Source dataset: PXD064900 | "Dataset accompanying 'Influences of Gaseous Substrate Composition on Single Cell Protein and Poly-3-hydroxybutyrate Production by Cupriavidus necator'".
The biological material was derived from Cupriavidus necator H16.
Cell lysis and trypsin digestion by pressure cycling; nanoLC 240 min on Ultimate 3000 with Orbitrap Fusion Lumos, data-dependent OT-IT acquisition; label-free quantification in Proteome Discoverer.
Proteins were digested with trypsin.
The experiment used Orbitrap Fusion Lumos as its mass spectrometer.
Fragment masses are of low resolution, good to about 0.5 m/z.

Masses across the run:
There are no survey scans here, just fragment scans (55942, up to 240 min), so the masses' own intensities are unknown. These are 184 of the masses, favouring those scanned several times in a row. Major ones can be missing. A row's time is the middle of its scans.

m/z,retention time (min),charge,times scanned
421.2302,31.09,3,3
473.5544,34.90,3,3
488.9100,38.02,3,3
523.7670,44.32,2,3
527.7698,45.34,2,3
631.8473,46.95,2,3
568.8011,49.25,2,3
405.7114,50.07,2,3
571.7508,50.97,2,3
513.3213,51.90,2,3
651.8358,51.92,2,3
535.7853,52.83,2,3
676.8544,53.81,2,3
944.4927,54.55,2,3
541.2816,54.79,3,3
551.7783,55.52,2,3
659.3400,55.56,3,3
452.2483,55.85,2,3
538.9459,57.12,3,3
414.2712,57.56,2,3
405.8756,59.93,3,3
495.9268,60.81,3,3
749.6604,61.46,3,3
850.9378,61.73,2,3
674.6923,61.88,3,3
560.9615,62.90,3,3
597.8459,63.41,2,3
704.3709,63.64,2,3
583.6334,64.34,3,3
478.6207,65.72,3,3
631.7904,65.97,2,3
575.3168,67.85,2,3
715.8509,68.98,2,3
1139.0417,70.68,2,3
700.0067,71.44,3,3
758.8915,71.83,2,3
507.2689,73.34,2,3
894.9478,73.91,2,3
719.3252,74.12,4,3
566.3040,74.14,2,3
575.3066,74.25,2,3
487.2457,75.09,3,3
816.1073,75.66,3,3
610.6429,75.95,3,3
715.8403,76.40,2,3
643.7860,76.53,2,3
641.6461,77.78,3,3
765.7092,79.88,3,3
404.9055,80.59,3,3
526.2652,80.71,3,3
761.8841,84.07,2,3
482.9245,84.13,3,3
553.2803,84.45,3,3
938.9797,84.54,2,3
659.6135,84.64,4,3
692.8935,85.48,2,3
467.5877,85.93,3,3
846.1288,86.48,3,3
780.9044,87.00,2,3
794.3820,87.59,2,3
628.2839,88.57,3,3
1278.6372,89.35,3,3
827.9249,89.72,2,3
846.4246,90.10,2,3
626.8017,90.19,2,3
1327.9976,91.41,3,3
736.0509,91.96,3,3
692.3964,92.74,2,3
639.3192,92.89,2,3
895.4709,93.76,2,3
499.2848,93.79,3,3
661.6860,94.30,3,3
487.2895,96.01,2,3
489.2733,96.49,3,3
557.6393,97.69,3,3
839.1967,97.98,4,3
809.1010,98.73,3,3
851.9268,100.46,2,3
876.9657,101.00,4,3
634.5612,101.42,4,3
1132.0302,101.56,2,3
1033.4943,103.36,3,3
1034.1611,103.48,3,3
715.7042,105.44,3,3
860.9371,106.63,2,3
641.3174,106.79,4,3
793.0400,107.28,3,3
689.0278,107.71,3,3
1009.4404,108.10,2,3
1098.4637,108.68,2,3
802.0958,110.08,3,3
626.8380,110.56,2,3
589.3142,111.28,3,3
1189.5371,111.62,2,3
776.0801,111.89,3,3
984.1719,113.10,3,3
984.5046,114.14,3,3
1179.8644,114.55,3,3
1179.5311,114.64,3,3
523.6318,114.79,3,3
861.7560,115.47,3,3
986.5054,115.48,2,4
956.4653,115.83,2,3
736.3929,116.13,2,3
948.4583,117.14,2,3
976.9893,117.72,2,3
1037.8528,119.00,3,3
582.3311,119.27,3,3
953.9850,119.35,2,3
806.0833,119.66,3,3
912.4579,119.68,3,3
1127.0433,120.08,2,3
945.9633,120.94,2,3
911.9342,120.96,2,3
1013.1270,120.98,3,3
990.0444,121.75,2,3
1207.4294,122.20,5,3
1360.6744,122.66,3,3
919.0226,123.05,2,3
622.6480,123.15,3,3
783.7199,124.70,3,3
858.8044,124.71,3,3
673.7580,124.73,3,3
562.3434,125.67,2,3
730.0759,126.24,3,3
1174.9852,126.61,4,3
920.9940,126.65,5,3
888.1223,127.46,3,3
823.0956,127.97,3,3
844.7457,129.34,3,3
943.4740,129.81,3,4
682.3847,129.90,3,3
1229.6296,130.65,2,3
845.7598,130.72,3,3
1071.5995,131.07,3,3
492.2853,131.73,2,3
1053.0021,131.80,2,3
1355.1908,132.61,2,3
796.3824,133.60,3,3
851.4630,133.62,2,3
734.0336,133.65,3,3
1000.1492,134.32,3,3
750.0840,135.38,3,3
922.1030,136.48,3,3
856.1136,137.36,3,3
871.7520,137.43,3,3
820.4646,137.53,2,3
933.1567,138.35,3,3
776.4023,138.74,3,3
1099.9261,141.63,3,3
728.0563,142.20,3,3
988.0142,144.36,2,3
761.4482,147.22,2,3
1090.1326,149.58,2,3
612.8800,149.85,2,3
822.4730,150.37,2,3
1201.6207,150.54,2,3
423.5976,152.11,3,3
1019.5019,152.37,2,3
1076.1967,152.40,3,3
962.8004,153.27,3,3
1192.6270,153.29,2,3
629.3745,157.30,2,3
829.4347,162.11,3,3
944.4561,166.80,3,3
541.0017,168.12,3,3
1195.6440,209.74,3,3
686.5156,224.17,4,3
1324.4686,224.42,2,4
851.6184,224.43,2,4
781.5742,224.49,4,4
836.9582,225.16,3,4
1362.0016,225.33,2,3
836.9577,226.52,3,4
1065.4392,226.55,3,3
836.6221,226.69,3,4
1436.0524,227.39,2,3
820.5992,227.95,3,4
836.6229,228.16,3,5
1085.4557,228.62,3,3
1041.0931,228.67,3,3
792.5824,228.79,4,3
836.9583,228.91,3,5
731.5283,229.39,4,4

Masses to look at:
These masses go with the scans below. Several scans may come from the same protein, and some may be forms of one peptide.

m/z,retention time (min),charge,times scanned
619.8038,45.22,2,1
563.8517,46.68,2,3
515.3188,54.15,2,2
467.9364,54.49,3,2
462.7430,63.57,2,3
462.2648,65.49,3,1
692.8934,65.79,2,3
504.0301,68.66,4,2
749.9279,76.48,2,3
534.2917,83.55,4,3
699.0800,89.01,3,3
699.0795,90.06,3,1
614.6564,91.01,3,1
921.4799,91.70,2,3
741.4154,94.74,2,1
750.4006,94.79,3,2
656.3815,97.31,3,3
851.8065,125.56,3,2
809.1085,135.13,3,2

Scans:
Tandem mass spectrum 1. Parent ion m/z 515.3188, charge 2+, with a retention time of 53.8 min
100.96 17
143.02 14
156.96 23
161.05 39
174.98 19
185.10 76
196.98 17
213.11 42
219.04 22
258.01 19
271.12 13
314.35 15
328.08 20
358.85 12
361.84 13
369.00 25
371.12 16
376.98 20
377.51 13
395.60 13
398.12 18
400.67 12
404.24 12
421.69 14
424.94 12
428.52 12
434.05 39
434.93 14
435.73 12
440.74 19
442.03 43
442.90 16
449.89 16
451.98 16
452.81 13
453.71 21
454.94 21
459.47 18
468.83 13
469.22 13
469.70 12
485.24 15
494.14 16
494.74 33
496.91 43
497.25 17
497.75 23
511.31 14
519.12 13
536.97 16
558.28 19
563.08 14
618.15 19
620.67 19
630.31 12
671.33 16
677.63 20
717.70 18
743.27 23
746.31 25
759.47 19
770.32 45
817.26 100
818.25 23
Identified fragments: 161.05 y2 +AA, 817.26 y9, 213.11 b2 +VL, 442.03 b4 +KT, 671.33 b7 +TGA, 770.32 b8 +V, 143.02 y2-H2O, 185.10 a2, 442.90 b4 isotope, 818.25 y9 isotope
ID: VLKTTGAVVAA, 95%

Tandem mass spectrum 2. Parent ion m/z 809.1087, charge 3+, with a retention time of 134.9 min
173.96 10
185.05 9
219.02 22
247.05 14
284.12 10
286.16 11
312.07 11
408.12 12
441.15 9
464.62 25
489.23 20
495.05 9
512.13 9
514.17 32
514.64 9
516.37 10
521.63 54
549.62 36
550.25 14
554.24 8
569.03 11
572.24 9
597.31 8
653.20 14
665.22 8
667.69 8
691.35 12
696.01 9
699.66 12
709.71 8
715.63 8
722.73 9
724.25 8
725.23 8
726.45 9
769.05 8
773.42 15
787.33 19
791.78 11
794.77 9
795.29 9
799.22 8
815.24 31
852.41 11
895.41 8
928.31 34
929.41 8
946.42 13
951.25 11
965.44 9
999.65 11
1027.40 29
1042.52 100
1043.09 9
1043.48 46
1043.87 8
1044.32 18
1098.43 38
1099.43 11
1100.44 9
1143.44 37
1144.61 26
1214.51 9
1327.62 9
Identified fragments: 489.23 y5, 787.33 y8 +QAV, 1042.52 y11 +PSA, 521.63 y11^2, 1143.44 y12 +T, 572.24 y12^2, 1214.51 y13 +A, 1327.62 y14 +I, 699.66 y15^2 +A, 247.05 b2 +FV, 815.24 b8, 928.31 b9 +I, 1027.40 b10 +V, 514.17 b10^2, 1098.43 b11 +A, 549.62 b11^2, 597.31 b12-H2O^2, 219.02 a2, 929.41 b9 isotope, 1099.43 b11 isotope, 1144.61 y12 isotope
ID: FVGDNPNAIVAIATPSAQAVVAATK, 90%

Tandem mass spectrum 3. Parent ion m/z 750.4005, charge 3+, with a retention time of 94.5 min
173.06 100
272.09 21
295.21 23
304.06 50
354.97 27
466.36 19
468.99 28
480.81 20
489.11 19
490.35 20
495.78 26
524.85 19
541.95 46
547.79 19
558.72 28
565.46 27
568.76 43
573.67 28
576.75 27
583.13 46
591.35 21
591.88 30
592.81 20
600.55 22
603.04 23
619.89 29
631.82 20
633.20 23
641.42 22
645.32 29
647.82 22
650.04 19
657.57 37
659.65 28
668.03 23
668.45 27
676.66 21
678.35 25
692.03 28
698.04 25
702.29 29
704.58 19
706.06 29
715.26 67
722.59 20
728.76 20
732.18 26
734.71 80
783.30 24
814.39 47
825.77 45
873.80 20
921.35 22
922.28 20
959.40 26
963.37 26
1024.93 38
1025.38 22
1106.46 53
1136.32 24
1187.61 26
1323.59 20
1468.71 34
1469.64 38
Identified fragments: 715.26 y6, 814.39 y7 +V, 657.57 y12^2, 1468.71 y14 +PG, 734.71 y14^2, 490.35 y14^3, 873.80 y16^2 +YN, 1024.93 y19^2 +GM[Oxidation]V, 659.65 b13-H2O^2, 173.06 a2, 1469.64 y14 isotope
ID: TVGM[Oxidation]VYNPGEANSVVVVKELK, 90%

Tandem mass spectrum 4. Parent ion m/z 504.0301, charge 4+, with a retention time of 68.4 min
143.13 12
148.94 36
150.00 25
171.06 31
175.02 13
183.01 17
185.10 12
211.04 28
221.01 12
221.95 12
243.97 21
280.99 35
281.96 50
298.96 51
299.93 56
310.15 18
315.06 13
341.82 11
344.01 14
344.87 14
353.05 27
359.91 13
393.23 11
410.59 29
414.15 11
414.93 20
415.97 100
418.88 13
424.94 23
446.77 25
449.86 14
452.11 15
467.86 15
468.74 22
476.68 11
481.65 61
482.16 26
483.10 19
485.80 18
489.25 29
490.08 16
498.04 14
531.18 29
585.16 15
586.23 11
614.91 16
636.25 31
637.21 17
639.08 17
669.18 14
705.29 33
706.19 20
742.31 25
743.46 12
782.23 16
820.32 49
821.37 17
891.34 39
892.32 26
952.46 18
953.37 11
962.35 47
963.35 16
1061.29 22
Identified fragments: 175.02 y1 +R, 489.25 y4 +SVK, 705.29 y6 +TD, 820.32 y7 +D, 410.59 y7^2, 891.34 y8 +A, 962.35 y9 +A, 481.65 y9^2, 531.18 y10^2 +V, 636.25 y12^2 +PL, 171.06 b2 +VA, 414.15 b4 +NE, 315.06 b6^2 +SK, 742.31 b7 +I, 952.46 b9 +PL, 476.68 b9^2, 467.86 b9-H2O^2, 706.19 y6 isotope, 743.46 b7 isotope, 892.32 y8 isotope, 953.37 b9 isotope, 963.35 y9 isotope
ID: VANESKIPLVAADTDSVKR, 99%

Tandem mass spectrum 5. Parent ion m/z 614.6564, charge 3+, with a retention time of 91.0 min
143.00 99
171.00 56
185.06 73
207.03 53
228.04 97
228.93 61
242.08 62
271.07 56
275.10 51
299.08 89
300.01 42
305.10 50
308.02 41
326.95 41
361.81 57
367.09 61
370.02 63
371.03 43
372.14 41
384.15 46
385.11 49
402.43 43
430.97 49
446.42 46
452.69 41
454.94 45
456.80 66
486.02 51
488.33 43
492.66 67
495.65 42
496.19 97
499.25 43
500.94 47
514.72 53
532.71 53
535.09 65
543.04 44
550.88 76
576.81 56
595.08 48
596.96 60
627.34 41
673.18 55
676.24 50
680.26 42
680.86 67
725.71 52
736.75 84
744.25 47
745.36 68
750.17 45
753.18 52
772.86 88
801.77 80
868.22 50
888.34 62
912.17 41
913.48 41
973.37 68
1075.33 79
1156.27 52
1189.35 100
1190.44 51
Identified fragments: 305.10 y3 +TGK, 627.34 y6 +GHQ, 912.17 y9 +GDL, 456.80 y9^2, 1075.33 y10 +Y, 1189.35 y11 +N, 595.08 y11^2, 680.26 y13^2 +GI, 736.75 y14^2 +L, 228.04 b3 +GAV, 299.08 b4 +A, 370.02 b5 +A, 384.15 b9^2, 1190.44 y11 isotope
ID: GAVAALGINYGDLGHQTGK, 99%

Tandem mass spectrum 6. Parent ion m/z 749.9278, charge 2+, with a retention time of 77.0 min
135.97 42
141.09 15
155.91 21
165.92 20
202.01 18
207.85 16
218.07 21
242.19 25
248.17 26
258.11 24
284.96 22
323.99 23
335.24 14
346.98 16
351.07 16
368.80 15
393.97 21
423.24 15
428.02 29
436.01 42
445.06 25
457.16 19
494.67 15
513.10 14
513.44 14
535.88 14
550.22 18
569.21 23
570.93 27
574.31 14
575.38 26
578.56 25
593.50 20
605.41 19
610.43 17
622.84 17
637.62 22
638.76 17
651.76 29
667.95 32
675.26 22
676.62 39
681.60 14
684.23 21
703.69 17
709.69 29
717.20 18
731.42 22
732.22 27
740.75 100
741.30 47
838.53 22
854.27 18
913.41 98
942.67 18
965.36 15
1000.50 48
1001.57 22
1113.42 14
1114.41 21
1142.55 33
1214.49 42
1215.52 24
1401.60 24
Identified fragments: 218.07 y2 +AK, 346.98 y3 +E, 574.31 y5 +VK, 913.41 y8 +PEL, 1000.50 y9 +S, 1113.42 y10 +L, 1214.49 y11 +T, 284.96 b3 +QGV, 569.21 b6-NH3, 457.16 y4-H2O or y8^2, 740.75 parent-H2O^2, 1001.57 y9 isotope, 1215.52 y11 isotope
ID: QGVTLSPELVKEAK, 99%

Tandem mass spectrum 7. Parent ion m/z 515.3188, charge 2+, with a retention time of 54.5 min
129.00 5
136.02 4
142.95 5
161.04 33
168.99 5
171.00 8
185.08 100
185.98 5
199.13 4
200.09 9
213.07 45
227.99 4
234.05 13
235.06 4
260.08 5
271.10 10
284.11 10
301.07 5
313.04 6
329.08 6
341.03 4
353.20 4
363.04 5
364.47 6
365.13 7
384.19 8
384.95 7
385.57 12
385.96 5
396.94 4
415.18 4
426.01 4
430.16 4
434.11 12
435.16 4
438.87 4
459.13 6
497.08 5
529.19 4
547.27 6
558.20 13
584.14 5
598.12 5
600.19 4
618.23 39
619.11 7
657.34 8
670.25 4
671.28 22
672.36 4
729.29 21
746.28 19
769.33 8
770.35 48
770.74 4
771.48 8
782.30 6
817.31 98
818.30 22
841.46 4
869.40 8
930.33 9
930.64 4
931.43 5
The same precursor as scan 1. The peaks in common include that scan's b2, b7, b8, y2 and y9.
Identified fragments: 161.04 y2 +AA, 260.08 y3 +V, 430.16 y5 +AV, 817.31 y9, 930.33 y10 +L, 213.07 b2 +VL, 600.19 b6, 671.28 b7 +A, 770.35 b8 +V, 385.57 b8^2, 869.40 b9 +V, 142.95 y2-H2O, 185.08 a2, 841.46 a9, 672.36 b7 isotope, 818.30 y9 isotope
ID: VLKTTGAVVAA, 99%

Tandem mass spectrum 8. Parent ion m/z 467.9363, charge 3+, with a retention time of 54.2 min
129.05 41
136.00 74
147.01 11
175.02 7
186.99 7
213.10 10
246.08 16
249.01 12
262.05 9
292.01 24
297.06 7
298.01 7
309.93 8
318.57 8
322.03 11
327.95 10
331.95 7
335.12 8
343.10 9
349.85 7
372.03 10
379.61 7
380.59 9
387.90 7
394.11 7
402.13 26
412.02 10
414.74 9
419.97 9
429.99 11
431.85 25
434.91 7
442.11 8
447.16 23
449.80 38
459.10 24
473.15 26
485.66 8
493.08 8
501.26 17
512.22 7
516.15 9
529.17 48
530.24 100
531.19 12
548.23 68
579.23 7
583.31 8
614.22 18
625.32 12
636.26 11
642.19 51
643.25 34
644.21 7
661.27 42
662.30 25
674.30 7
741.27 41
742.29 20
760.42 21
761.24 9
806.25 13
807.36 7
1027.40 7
Identified fragments: 147.01 y1 +K, 262.05 y2 +D, 447.16 y4 +GK, 548.23 y5 +T, 661.27 y6 +L, 760.42 y7 +V, 380.59 y7^2, 292.01 y8^3 +I, 429.99 b4, 529.17 b5 +V, 642.19 b6 +I, 741.27 b7 +V, 129.05 y1-H2O, 530.24 y5-H2O, 412.02 b4-H2O, 512.22 b5-NH3, 402.13 a4, 322.03 b6^2 or y6-H2O^2, 742.29 b7 isotope, 761.24 y7 isotope
ID: KGDEVIVLTGKDK, 99%

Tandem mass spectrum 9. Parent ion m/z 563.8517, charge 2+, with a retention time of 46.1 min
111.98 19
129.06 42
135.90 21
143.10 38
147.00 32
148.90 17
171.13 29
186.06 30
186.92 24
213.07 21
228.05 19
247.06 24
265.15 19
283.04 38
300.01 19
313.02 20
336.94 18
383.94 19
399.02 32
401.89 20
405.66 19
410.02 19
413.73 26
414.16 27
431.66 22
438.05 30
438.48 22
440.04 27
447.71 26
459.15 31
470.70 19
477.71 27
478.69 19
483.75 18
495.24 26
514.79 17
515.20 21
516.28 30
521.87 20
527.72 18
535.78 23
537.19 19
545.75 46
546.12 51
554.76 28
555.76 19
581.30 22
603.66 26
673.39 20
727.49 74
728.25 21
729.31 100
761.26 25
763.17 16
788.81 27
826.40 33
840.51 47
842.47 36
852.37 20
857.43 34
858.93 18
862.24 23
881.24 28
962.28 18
Identified fragments: 147.00 y1 +K, 459.15 y4 +IAK, 729.31 y7 +GVN, 857.43 y8 +Q, 171.13 b2 +VA, 852.37 b9, 129.06 y1-H2O, 537.19 b6-NH3, 143.10 a2, 554.76 parent-H2O^2
ID: VAVQGVNIAKK, 99%

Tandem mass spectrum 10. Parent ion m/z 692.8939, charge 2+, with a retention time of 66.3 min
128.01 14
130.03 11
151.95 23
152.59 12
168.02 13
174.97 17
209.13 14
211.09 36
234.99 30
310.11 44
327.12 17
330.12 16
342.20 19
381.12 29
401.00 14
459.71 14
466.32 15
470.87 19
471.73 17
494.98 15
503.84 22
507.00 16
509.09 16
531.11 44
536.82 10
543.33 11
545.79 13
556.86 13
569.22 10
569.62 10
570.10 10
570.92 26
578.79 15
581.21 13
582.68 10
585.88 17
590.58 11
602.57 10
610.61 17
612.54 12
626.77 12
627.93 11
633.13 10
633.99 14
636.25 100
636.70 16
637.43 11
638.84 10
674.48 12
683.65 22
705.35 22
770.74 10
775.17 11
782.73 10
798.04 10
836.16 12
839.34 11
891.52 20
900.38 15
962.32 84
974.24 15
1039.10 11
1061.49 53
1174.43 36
Relative to scan 4, the neutral mass is about 628.32 Da lighter. Shared peaks include scan 4's y1, y6, y8, y9, y10^2 and y12^2.
Identified fragments: 174.97 y1 +R, 705.35 y6, 891.52 y8 +AD, 962.32 y9 +A, 1061.49 y10 +V, 531.11 y10^2, 1174.43 y11 +L, 636.25 y12^2 +P, 211.09 b2 +IP, 466.32 a5
ID: IPLVAADTDSVKR, 99%

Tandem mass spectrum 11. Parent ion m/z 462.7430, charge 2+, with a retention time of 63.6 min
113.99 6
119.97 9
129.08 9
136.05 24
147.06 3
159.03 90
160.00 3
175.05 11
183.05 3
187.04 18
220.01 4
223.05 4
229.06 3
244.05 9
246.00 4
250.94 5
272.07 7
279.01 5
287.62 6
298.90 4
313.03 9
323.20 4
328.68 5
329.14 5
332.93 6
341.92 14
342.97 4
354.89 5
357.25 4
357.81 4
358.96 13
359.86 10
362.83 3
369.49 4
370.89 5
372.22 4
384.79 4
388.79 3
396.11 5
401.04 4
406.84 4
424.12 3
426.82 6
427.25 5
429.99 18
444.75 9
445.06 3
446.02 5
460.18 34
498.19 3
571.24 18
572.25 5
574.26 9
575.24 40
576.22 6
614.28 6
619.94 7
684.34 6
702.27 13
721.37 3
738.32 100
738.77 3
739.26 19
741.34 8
Identified fragments: 175.05 y1 +R, 246.00 y2 +A, 460.18 y4 +TL, 575.24 y5 +D, 738.32 y6 +Y, 187.04 b2 +SV, 229.06 y2-NH3, 721.37 y6-NH3, 159.03 a2, 136.05 imm. Y, 576.22 y5 isotope
ID: SVYDTLAR, 99%

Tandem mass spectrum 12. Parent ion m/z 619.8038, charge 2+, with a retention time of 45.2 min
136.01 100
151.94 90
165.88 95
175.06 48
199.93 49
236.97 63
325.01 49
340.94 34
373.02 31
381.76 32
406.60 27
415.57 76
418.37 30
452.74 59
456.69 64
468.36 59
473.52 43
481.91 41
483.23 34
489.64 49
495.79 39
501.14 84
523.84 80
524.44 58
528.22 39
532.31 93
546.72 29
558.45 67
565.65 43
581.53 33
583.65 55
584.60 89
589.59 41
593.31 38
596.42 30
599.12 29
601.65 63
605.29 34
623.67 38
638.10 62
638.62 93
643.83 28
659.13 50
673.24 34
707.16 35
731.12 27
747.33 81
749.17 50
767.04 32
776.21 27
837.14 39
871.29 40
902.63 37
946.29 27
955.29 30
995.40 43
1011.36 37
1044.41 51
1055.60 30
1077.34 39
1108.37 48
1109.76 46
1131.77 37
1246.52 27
Identified fragments: no assignments
ID: unassigned

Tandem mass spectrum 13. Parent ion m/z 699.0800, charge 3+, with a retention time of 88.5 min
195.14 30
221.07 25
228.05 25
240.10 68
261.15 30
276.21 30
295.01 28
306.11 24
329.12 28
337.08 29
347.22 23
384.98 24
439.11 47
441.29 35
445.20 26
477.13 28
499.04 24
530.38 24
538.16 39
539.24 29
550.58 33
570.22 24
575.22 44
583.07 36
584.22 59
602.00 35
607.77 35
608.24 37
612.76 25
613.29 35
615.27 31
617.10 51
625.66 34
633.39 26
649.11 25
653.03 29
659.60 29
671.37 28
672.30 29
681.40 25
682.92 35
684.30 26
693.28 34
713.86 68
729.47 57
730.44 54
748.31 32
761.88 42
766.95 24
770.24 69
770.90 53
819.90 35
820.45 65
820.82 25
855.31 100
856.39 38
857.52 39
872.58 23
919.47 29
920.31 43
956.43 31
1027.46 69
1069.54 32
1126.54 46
Identified fragments: 672.30 y6, 729.47 y7 +G, 857.52 y8 +Q, 956.43 y9 +V, 1027.46 y10 +A, 1126.54 y11 +V, 713.86 y14^2 +GDK, 770.24 y15^2 +L, 820.45 y16^2 +V, 855.31 y17^2 +A, 919.47 y18^2 +Q, 570.22 b12^2, 684.30 b14^2 +VQ, 761.88 b16^2 +GV, 329.12 y3-NH3, 441.29 y4-H2O, 693.28 parent-H2O^3
ID: GTVQAVLGDKVAVQGVNIAKK, 99%

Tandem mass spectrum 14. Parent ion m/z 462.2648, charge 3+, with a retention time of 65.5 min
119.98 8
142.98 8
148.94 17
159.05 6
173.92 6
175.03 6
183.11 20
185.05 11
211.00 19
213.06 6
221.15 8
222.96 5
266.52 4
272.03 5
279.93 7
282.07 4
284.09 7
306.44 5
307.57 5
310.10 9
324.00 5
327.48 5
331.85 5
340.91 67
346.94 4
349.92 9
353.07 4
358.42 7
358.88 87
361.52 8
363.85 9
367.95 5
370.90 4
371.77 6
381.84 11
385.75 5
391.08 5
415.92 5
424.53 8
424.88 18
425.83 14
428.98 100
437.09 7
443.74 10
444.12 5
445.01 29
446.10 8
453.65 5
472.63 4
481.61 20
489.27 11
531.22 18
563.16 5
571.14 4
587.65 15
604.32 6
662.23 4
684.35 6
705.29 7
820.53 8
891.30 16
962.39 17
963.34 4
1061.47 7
Same neutral mass as scan 10, in a different charge state. Shared peaks include that scan's b2, y6, y8, y9, y10 and y10^2.
Identified fragments: 489.27 y4, 604.32 y5 +D, 705.29 y6 +T, 353.07 y6^2, 820.53 y7 +D, 891.30 y8 +A, 962.39 y9 +A, 481.61 y9^2, 1061.47 y10 +V, 531.22 y10^2, 587.65 y11^2 +L, 424.88 y12^3 +P, 211.00 b2 +IP, 324.00 b3 +L, 340.91 b7^2, 183.11 a2, 963.34 y9 isotope
ID: IPLVAADTDSVKR, 99%

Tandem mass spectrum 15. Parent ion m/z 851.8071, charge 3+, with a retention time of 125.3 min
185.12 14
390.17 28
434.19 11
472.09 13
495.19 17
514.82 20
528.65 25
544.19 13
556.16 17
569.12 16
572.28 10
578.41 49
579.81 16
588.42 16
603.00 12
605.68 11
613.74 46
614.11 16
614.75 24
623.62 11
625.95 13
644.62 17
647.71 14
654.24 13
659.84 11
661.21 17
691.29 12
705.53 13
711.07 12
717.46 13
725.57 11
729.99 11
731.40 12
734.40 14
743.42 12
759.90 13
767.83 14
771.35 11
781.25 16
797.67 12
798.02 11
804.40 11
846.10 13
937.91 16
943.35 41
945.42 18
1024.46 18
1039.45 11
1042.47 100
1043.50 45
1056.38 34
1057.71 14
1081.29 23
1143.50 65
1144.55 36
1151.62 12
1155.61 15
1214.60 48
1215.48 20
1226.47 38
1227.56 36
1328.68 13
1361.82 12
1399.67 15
Relative to scan 2, this peptide measures about 128.10 Da heavier. Recurring here: scan 2's y11, y12, y12^2 and y13. Shifted by that mass, divided by the ion's charge: scan 2's b8 to 943.35 (b9 here), b9 to 1056.38 (b10 here), b10 to 1155.61 (b11 here), b10^2 to 578.41 (b11^2 here), b11 to 1226.47 (b12 here).
Identified fragments: 390.17 y4, 945.42 y10, 1042.47 y11 +P, 1143.50 y12 +T, 572.28 y12^2, 1214.60 y13 +A, 661.21 b6, 943.35 b9 +PNA, 1056.38 b10 +I, 528.65 b10^2, 1155.61 b11 +V, 578.41 b11^2, 1226.47 b12 +A, 613.74 b12^2, 937.91 y20-H2O^2, 1039.45 b10-NH3, 472.09 b9^2 or y5-NH3, 1043.50 y11 isotope, 1144.55 y12 isotope, 1215.48 y13 isotope, 1227.56 b12 isotope
ID: KFVGDNPNAIVAIATPSAQAVVAATK, 90%

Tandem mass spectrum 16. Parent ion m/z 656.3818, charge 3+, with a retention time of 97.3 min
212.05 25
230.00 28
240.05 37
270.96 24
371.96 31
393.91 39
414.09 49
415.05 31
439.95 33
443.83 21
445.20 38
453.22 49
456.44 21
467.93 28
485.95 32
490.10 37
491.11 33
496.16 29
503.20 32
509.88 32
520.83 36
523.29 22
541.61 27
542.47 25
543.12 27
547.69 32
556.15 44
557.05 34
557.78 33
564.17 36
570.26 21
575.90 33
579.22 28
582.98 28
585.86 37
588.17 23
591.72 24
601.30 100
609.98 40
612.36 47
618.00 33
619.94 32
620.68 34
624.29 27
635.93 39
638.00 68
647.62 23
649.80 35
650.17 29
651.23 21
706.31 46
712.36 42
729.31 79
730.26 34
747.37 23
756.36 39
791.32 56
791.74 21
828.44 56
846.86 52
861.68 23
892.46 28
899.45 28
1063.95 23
Compared with scan 13, the neutral mass is about 128.09 Da lighter. Shared peaks include that scan's b12^2. Moved by the same mass, divided by the ion's charge: scan 13's b14^2 to 619.94 (b13^2 here), y7 to 601.30 (y6 here), y8 to 729.31 (y7 here), y9 to 828.44 (y8 here), y10 to 899.45 (y9 here).
Identified fragments: 445.20 y4, 601.30 y6 +GV, 729.31 y7 +Q, 828.44 y8 +V, 899.45 y9 +A, 564.17 y11^2 +KV, 649.80 y13^2 +GD, 706.31 y14^2 +L, 756.36 y15^2 +V, 791.32 y16^2 +A, 556.15 b6, 570.26 b12^2, 619.94 b13^2 +V, 712.36 b15^2 +QG, 240.05 b3-H2O, 230.00 a3, 747.37 y15-NH3^2 or y15-H2O^2, 730.26 y7 isotope
ID: GTVQAVLGDKVAVQGVNIAK, 99%

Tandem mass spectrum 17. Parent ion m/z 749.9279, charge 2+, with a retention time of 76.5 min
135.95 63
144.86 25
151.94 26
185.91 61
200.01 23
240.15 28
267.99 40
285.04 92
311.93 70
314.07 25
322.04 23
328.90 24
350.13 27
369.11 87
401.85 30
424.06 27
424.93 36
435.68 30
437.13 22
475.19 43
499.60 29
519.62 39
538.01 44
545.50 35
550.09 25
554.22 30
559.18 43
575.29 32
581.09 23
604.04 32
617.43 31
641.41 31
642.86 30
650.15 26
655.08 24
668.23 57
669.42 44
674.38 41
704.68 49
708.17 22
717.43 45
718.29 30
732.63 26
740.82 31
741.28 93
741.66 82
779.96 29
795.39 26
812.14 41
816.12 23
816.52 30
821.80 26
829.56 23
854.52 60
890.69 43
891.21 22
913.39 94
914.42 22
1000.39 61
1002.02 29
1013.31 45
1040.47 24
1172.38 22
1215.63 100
Same precursor as scan 6. Recurring here: scan 6's b3, y8 and y9.
Identified fragments: 475.19 y4, 913.39 y8, 1000.39 y9 +S, 185.91 b2 +QG, 285.04 b3 +V, 812.14 b8, 641.41 b12^2, 200.01 y2-H2O, 267.99 b3-NH3, 740.82 parent-H2O^2, 914.42 y8 isotope
ID: QGVTLSPELVKEAK, 99%

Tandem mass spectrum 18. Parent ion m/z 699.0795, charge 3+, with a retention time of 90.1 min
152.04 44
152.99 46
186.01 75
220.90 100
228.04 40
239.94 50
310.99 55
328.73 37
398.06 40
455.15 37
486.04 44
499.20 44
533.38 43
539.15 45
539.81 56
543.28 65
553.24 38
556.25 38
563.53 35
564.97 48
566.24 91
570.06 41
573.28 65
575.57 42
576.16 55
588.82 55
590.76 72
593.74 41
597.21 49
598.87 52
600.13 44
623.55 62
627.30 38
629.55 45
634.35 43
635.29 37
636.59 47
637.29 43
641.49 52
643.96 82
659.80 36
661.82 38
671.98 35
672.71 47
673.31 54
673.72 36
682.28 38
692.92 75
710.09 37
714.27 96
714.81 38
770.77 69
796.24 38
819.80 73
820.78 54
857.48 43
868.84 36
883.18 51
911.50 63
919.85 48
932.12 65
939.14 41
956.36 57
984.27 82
Same precursor as scan 13, but 2 min later. Shared peaks include scan 13's y8, y14^2 and y18^2.
Identified fragments: 573.28 y5, 857.48 y8 +QGV, 714.27 y14^2, 770.77 y15^2 +L, 919.85 y18^2 +QAV, 556.25 b6
ID: GTVQAVLGDKVAVQGVNIAKK, 98%

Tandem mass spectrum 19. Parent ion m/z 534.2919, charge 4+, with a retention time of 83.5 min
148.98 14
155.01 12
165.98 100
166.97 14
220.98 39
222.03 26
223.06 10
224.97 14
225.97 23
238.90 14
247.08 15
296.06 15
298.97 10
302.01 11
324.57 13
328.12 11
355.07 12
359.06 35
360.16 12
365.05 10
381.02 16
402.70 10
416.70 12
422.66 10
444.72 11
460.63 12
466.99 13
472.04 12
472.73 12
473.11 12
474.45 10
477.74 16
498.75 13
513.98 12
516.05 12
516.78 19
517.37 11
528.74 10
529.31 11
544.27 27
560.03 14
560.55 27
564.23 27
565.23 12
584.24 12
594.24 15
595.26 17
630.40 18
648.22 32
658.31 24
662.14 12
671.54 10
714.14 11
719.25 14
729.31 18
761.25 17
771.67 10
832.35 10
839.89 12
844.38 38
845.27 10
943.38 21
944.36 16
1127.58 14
Identified fragments: 359.06 y3 +PSR, 544.27 y5 +GK, 658.31 y6 +N, 729.31 y7 +A, 844.38 y8 +D, 422.66 y8^2, 943.38 y9 +V, 528.74 y10^2 +L, 1127.58 y11 +A, 564.23 y11^2, 839.89 y16^2, 247.08 b2 +VM[Oxidation], 594.24 b5 +PLH, 360.16 y3 isotope, 845.27 y8 isotope, 944.36 y9 isotope
ID: VM[Oxidation]PLHISNVALVDANGKPSR, 99%

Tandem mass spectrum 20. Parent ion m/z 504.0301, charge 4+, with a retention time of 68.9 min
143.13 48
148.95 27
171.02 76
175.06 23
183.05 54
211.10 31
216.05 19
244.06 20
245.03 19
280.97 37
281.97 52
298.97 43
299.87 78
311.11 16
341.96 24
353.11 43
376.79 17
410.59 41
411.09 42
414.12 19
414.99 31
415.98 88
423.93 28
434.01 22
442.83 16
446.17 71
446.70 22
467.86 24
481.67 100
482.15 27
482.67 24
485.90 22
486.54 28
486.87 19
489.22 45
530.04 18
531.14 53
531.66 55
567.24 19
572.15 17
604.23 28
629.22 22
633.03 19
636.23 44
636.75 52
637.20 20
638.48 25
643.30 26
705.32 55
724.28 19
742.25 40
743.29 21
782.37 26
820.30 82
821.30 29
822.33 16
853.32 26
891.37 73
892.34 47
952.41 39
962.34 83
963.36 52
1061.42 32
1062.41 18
Same precursor as scan 4. Recurring here: scan 4's y6, y7, y7^2, y8, y9, y9^2, y10^2 and y12^2.
Identified fragments: 175.06 y1 +R, 489.22 y4 +SVK, 604.23 y5 +D, 705.32 y6 +T, 353.11 y6^2, 820.30 y7 +D, 410.59 y7^2, 891.37 y8 +A, 446.17 y8^2, 962.34 y9 +A, 481.67 y9^2, 1061.42 y10 +V, 531.66 y10^2, 636.75 y12^2 +PL, 171.02 b2 +VA, 414.12 b4 +NE, 629.22 b6 +SK, 742.25 b7 +I, 952.41 b9 +PL, 724.28 b7-H2O, 467.86 b9-H2O^2, 743.29 b7 isotope, 821.30 y7 isotope, 892.34 y8 isotope, 963.36 y9 isotope, 1062.41 y10 isotope
ID: VANESKIPLVAADTDSVKR, 99%

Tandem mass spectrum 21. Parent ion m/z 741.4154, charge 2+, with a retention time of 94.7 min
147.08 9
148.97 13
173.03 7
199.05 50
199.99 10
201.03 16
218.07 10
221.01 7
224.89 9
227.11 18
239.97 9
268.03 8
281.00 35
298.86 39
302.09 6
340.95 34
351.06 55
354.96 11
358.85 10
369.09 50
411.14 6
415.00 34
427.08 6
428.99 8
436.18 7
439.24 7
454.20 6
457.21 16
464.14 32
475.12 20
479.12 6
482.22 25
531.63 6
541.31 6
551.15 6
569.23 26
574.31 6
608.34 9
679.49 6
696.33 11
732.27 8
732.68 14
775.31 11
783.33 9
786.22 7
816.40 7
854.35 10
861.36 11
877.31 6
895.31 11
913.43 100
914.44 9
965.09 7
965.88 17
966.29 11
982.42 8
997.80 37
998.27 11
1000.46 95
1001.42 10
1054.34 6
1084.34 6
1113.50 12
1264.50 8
Compared with scan 6, this peptide measures about 17.02 Da lighter. Shared peaks include that scan's y2, y5, y8, y9 and y10. Moved by the same mass: scan 6's b3 to 268.03.
Identified fragments: 147.08 y1 +K, 218.07 y2 +A, 475.12 y4 +KE, 574.31 y5 +V, 816.40 y7 +EL, 913.43 y8 +P, 1000.46 y9 +S, 1113.50 y10 +L, 268.03 b3 +[Gln->pyro-Glu]-QGV, 369.09 b4 +T, 482.22 b5 +L, 569.23 b6 +S, 1264.50 b12, 201.03 y2-NH3, 982.42 y9-H2O, 351.06 b4-H2O, 464.14 b5-H2O, 551.15 b6-H2O, 239.97 a3, 454.20 a5, 541.31 a6, 457.21 y4-H2O or y8^2, 732.27 parent-H2O^2, 914.44 y8 isotope, 1001.42 y9 isotope
ID: [Gln->pyro-Glu]-QGVTLSPELVKEAK, 99%

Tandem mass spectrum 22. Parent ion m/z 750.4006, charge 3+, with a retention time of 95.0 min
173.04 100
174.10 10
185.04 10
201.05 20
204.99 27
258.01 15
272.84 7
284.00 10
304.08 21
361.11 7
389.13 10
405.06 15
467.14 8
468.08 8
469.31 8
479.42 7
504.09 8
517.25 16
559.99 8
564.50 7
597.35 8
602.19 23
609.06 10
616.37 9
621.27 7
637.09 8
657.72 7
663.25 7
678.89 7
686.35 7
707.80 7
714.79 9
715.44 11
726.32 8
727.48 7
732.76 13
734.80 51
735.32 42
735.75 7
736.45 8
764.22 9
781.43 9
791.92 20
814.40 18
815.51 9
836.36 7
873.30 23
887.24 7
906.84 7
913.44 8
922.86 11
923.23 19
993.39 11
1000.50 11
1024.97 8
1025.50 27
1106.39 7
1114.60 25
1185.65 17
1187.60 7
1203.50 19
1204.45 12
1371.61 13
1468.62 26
Same precursor as scan 3. Shared peaks include scan 3's y6, y7, y12^2, y14 and y14^2.
Identified fragments: 389.13 y3 +ELK, 517.25 y4 +K, 616.37 y5 +V, 715.44 y6 +V, 814.40 y7 +V, 913.44 y8 +V, 1000.50 y9 +S, 1114.60 y10 +N, 1185.65 y11 +A, 657.72 y12^2 +E, 1371.61 y13 +G, 686.35 y13^2, 1468.62 y14 +P, 734.80 y14^2, 791.92 y15^2 +N, 873.30 y16^2 +Y, 923.23 y17^2 +V, 1025.50 y19^2 +GM[Oxidation], 201.05 b2 +TV, 258.01 b3 +G, 405.06 b4 +M[Oxidation], 504.09 b5 +V, 764.22 b7-NH3, 173.04 a2, 726.32 y14-NH3^2 or y14-H2O^2, 815.51 y7 isotope
ID: TVGM[Oxidation]VYNPGEANSVVVVKELK, 99%

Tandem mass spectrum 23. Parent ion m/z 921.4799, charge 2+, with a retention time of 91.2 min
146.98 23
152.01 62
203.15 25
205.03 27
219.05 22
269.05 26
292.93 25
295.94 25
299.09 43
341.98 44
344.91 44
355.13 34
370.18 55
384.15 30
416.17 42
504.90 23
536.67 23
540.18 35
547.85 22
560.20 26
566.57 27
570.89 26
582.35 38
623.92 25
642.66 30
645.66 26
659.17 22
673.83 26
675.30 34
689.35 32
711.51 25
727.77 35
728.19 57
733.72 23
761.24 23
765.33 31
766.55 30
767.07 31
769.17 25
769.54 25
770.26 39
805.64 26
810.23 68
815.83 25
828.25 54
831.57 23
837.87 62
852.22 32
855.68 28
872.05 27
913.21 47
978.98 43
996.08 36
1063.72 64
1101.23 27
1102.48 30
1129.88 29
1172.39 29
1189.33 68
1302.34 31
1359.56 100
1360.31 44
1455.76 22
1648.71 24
Same neutral mass as scan 5, at another charge and at about the same time. Shared peaks include that scan's b4, b5 and y11.
Identified fragments: 146.98 y1 +K, 1189.33 y11, 1302.34 y12 +I, 1359.56 y13 +G, 299.09 b4, 370.18 b5 +A, 540.18 b7 +LG, 1102.48 b12, 769.54 b16^2, 1172.39 y11-NH3, 1455.76 y14-NH3, 913.21 parent-NH3^2
ID: GAVAALGINYGDLGHQTGK, 99%

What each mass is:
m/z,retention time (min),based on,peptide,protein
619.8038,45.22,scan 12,unknown,-
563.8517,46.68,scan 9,VAVQGVNIAKK,rplX
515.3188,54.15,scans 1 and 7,VLKTTGAVVAA,rplX
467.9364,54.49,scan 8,KGDEVIVLTGKDK,rplX
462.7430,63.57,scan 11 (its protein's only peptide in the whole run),SVYDTLAR,"Putative translation initiation inhibitor (Endoribonuclease), YjgF-family (Q0K8D1) (rests on one peptide)"
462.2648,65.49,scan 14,IPLVAADTDSVKR,ABC transporter substrate-binding protein (Q0KBT6)
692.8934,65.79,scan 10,IPLVAADTDSVKR,ABC transporter substrate-binding protein (Q0KBT6)
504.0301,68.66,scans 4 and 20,VANESKIPLVAADTDSVKR,ABC transporter substrate-binding protein (Q0KBT6)
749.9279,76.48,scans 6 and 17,QGVTLSPELVKEAK,ABC transporter substrate-binding protein (Q0KBT6)
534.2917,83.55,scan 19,VM[Oxidation]PLHISNVALVDANGKPSR,rplX
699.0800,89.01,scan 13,GTVQAVLGDKVAVQGVNIAKK,rplX
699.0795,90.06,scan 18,GTVQAVLGDKVAVQGVNIAKK,rplX
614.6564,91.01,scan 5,GAVAALGINYGDLGHQTGK,ABC transporter substrate-binding protein (Q0KBT6)
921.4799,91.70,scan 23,GAVAALGINYGDLGHQTGK,ABC transporter substrate-binding protein (Q0KBT6)
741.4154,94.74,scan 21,[Gln->pyro-Glu]-QGVTLSPELVKEAK,ABC transporter substrate-binding protein (Q0KBT6)
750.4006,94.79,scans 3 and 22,TVGM[Oxidation]VYNPGEANSVVVVKELK,ABC transporter substrate-binding protein (Q0KBT6)
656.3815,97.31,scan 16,GTVQAVLGDKVAVQGVNIAK,rplX
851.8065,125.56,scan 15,KFVGDNPNAIVAIATPSAQAVVAATK,ABC transporter substrate-binding protein (Q0KBT6)
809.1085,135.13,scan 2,FVGDNPNAIVAIATPSAQAVVAATK,ABC transporter substrate-binding protein (Q0KBT6)

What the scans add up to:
- Scans 1, 7, 8, 9, 13, 16, 18 and 19: 6 peptides of Large ribosomal subunit protein uL24 (rplX, Q0K630). These scans cover residues 6-18, 22-42, 60-79 and 92-102 of its 102 residues.
- Scans 2, 3, 4, 5, 6, 10, 14, 15, 17, 20, 21, 22 and 23: 7 peptides of ABC transporter substrate-binding protein (H16_A1399, Q0KBT6). These scans cover residues 86-111, 164-184, 237-274 and 308-321 of its 325 residues.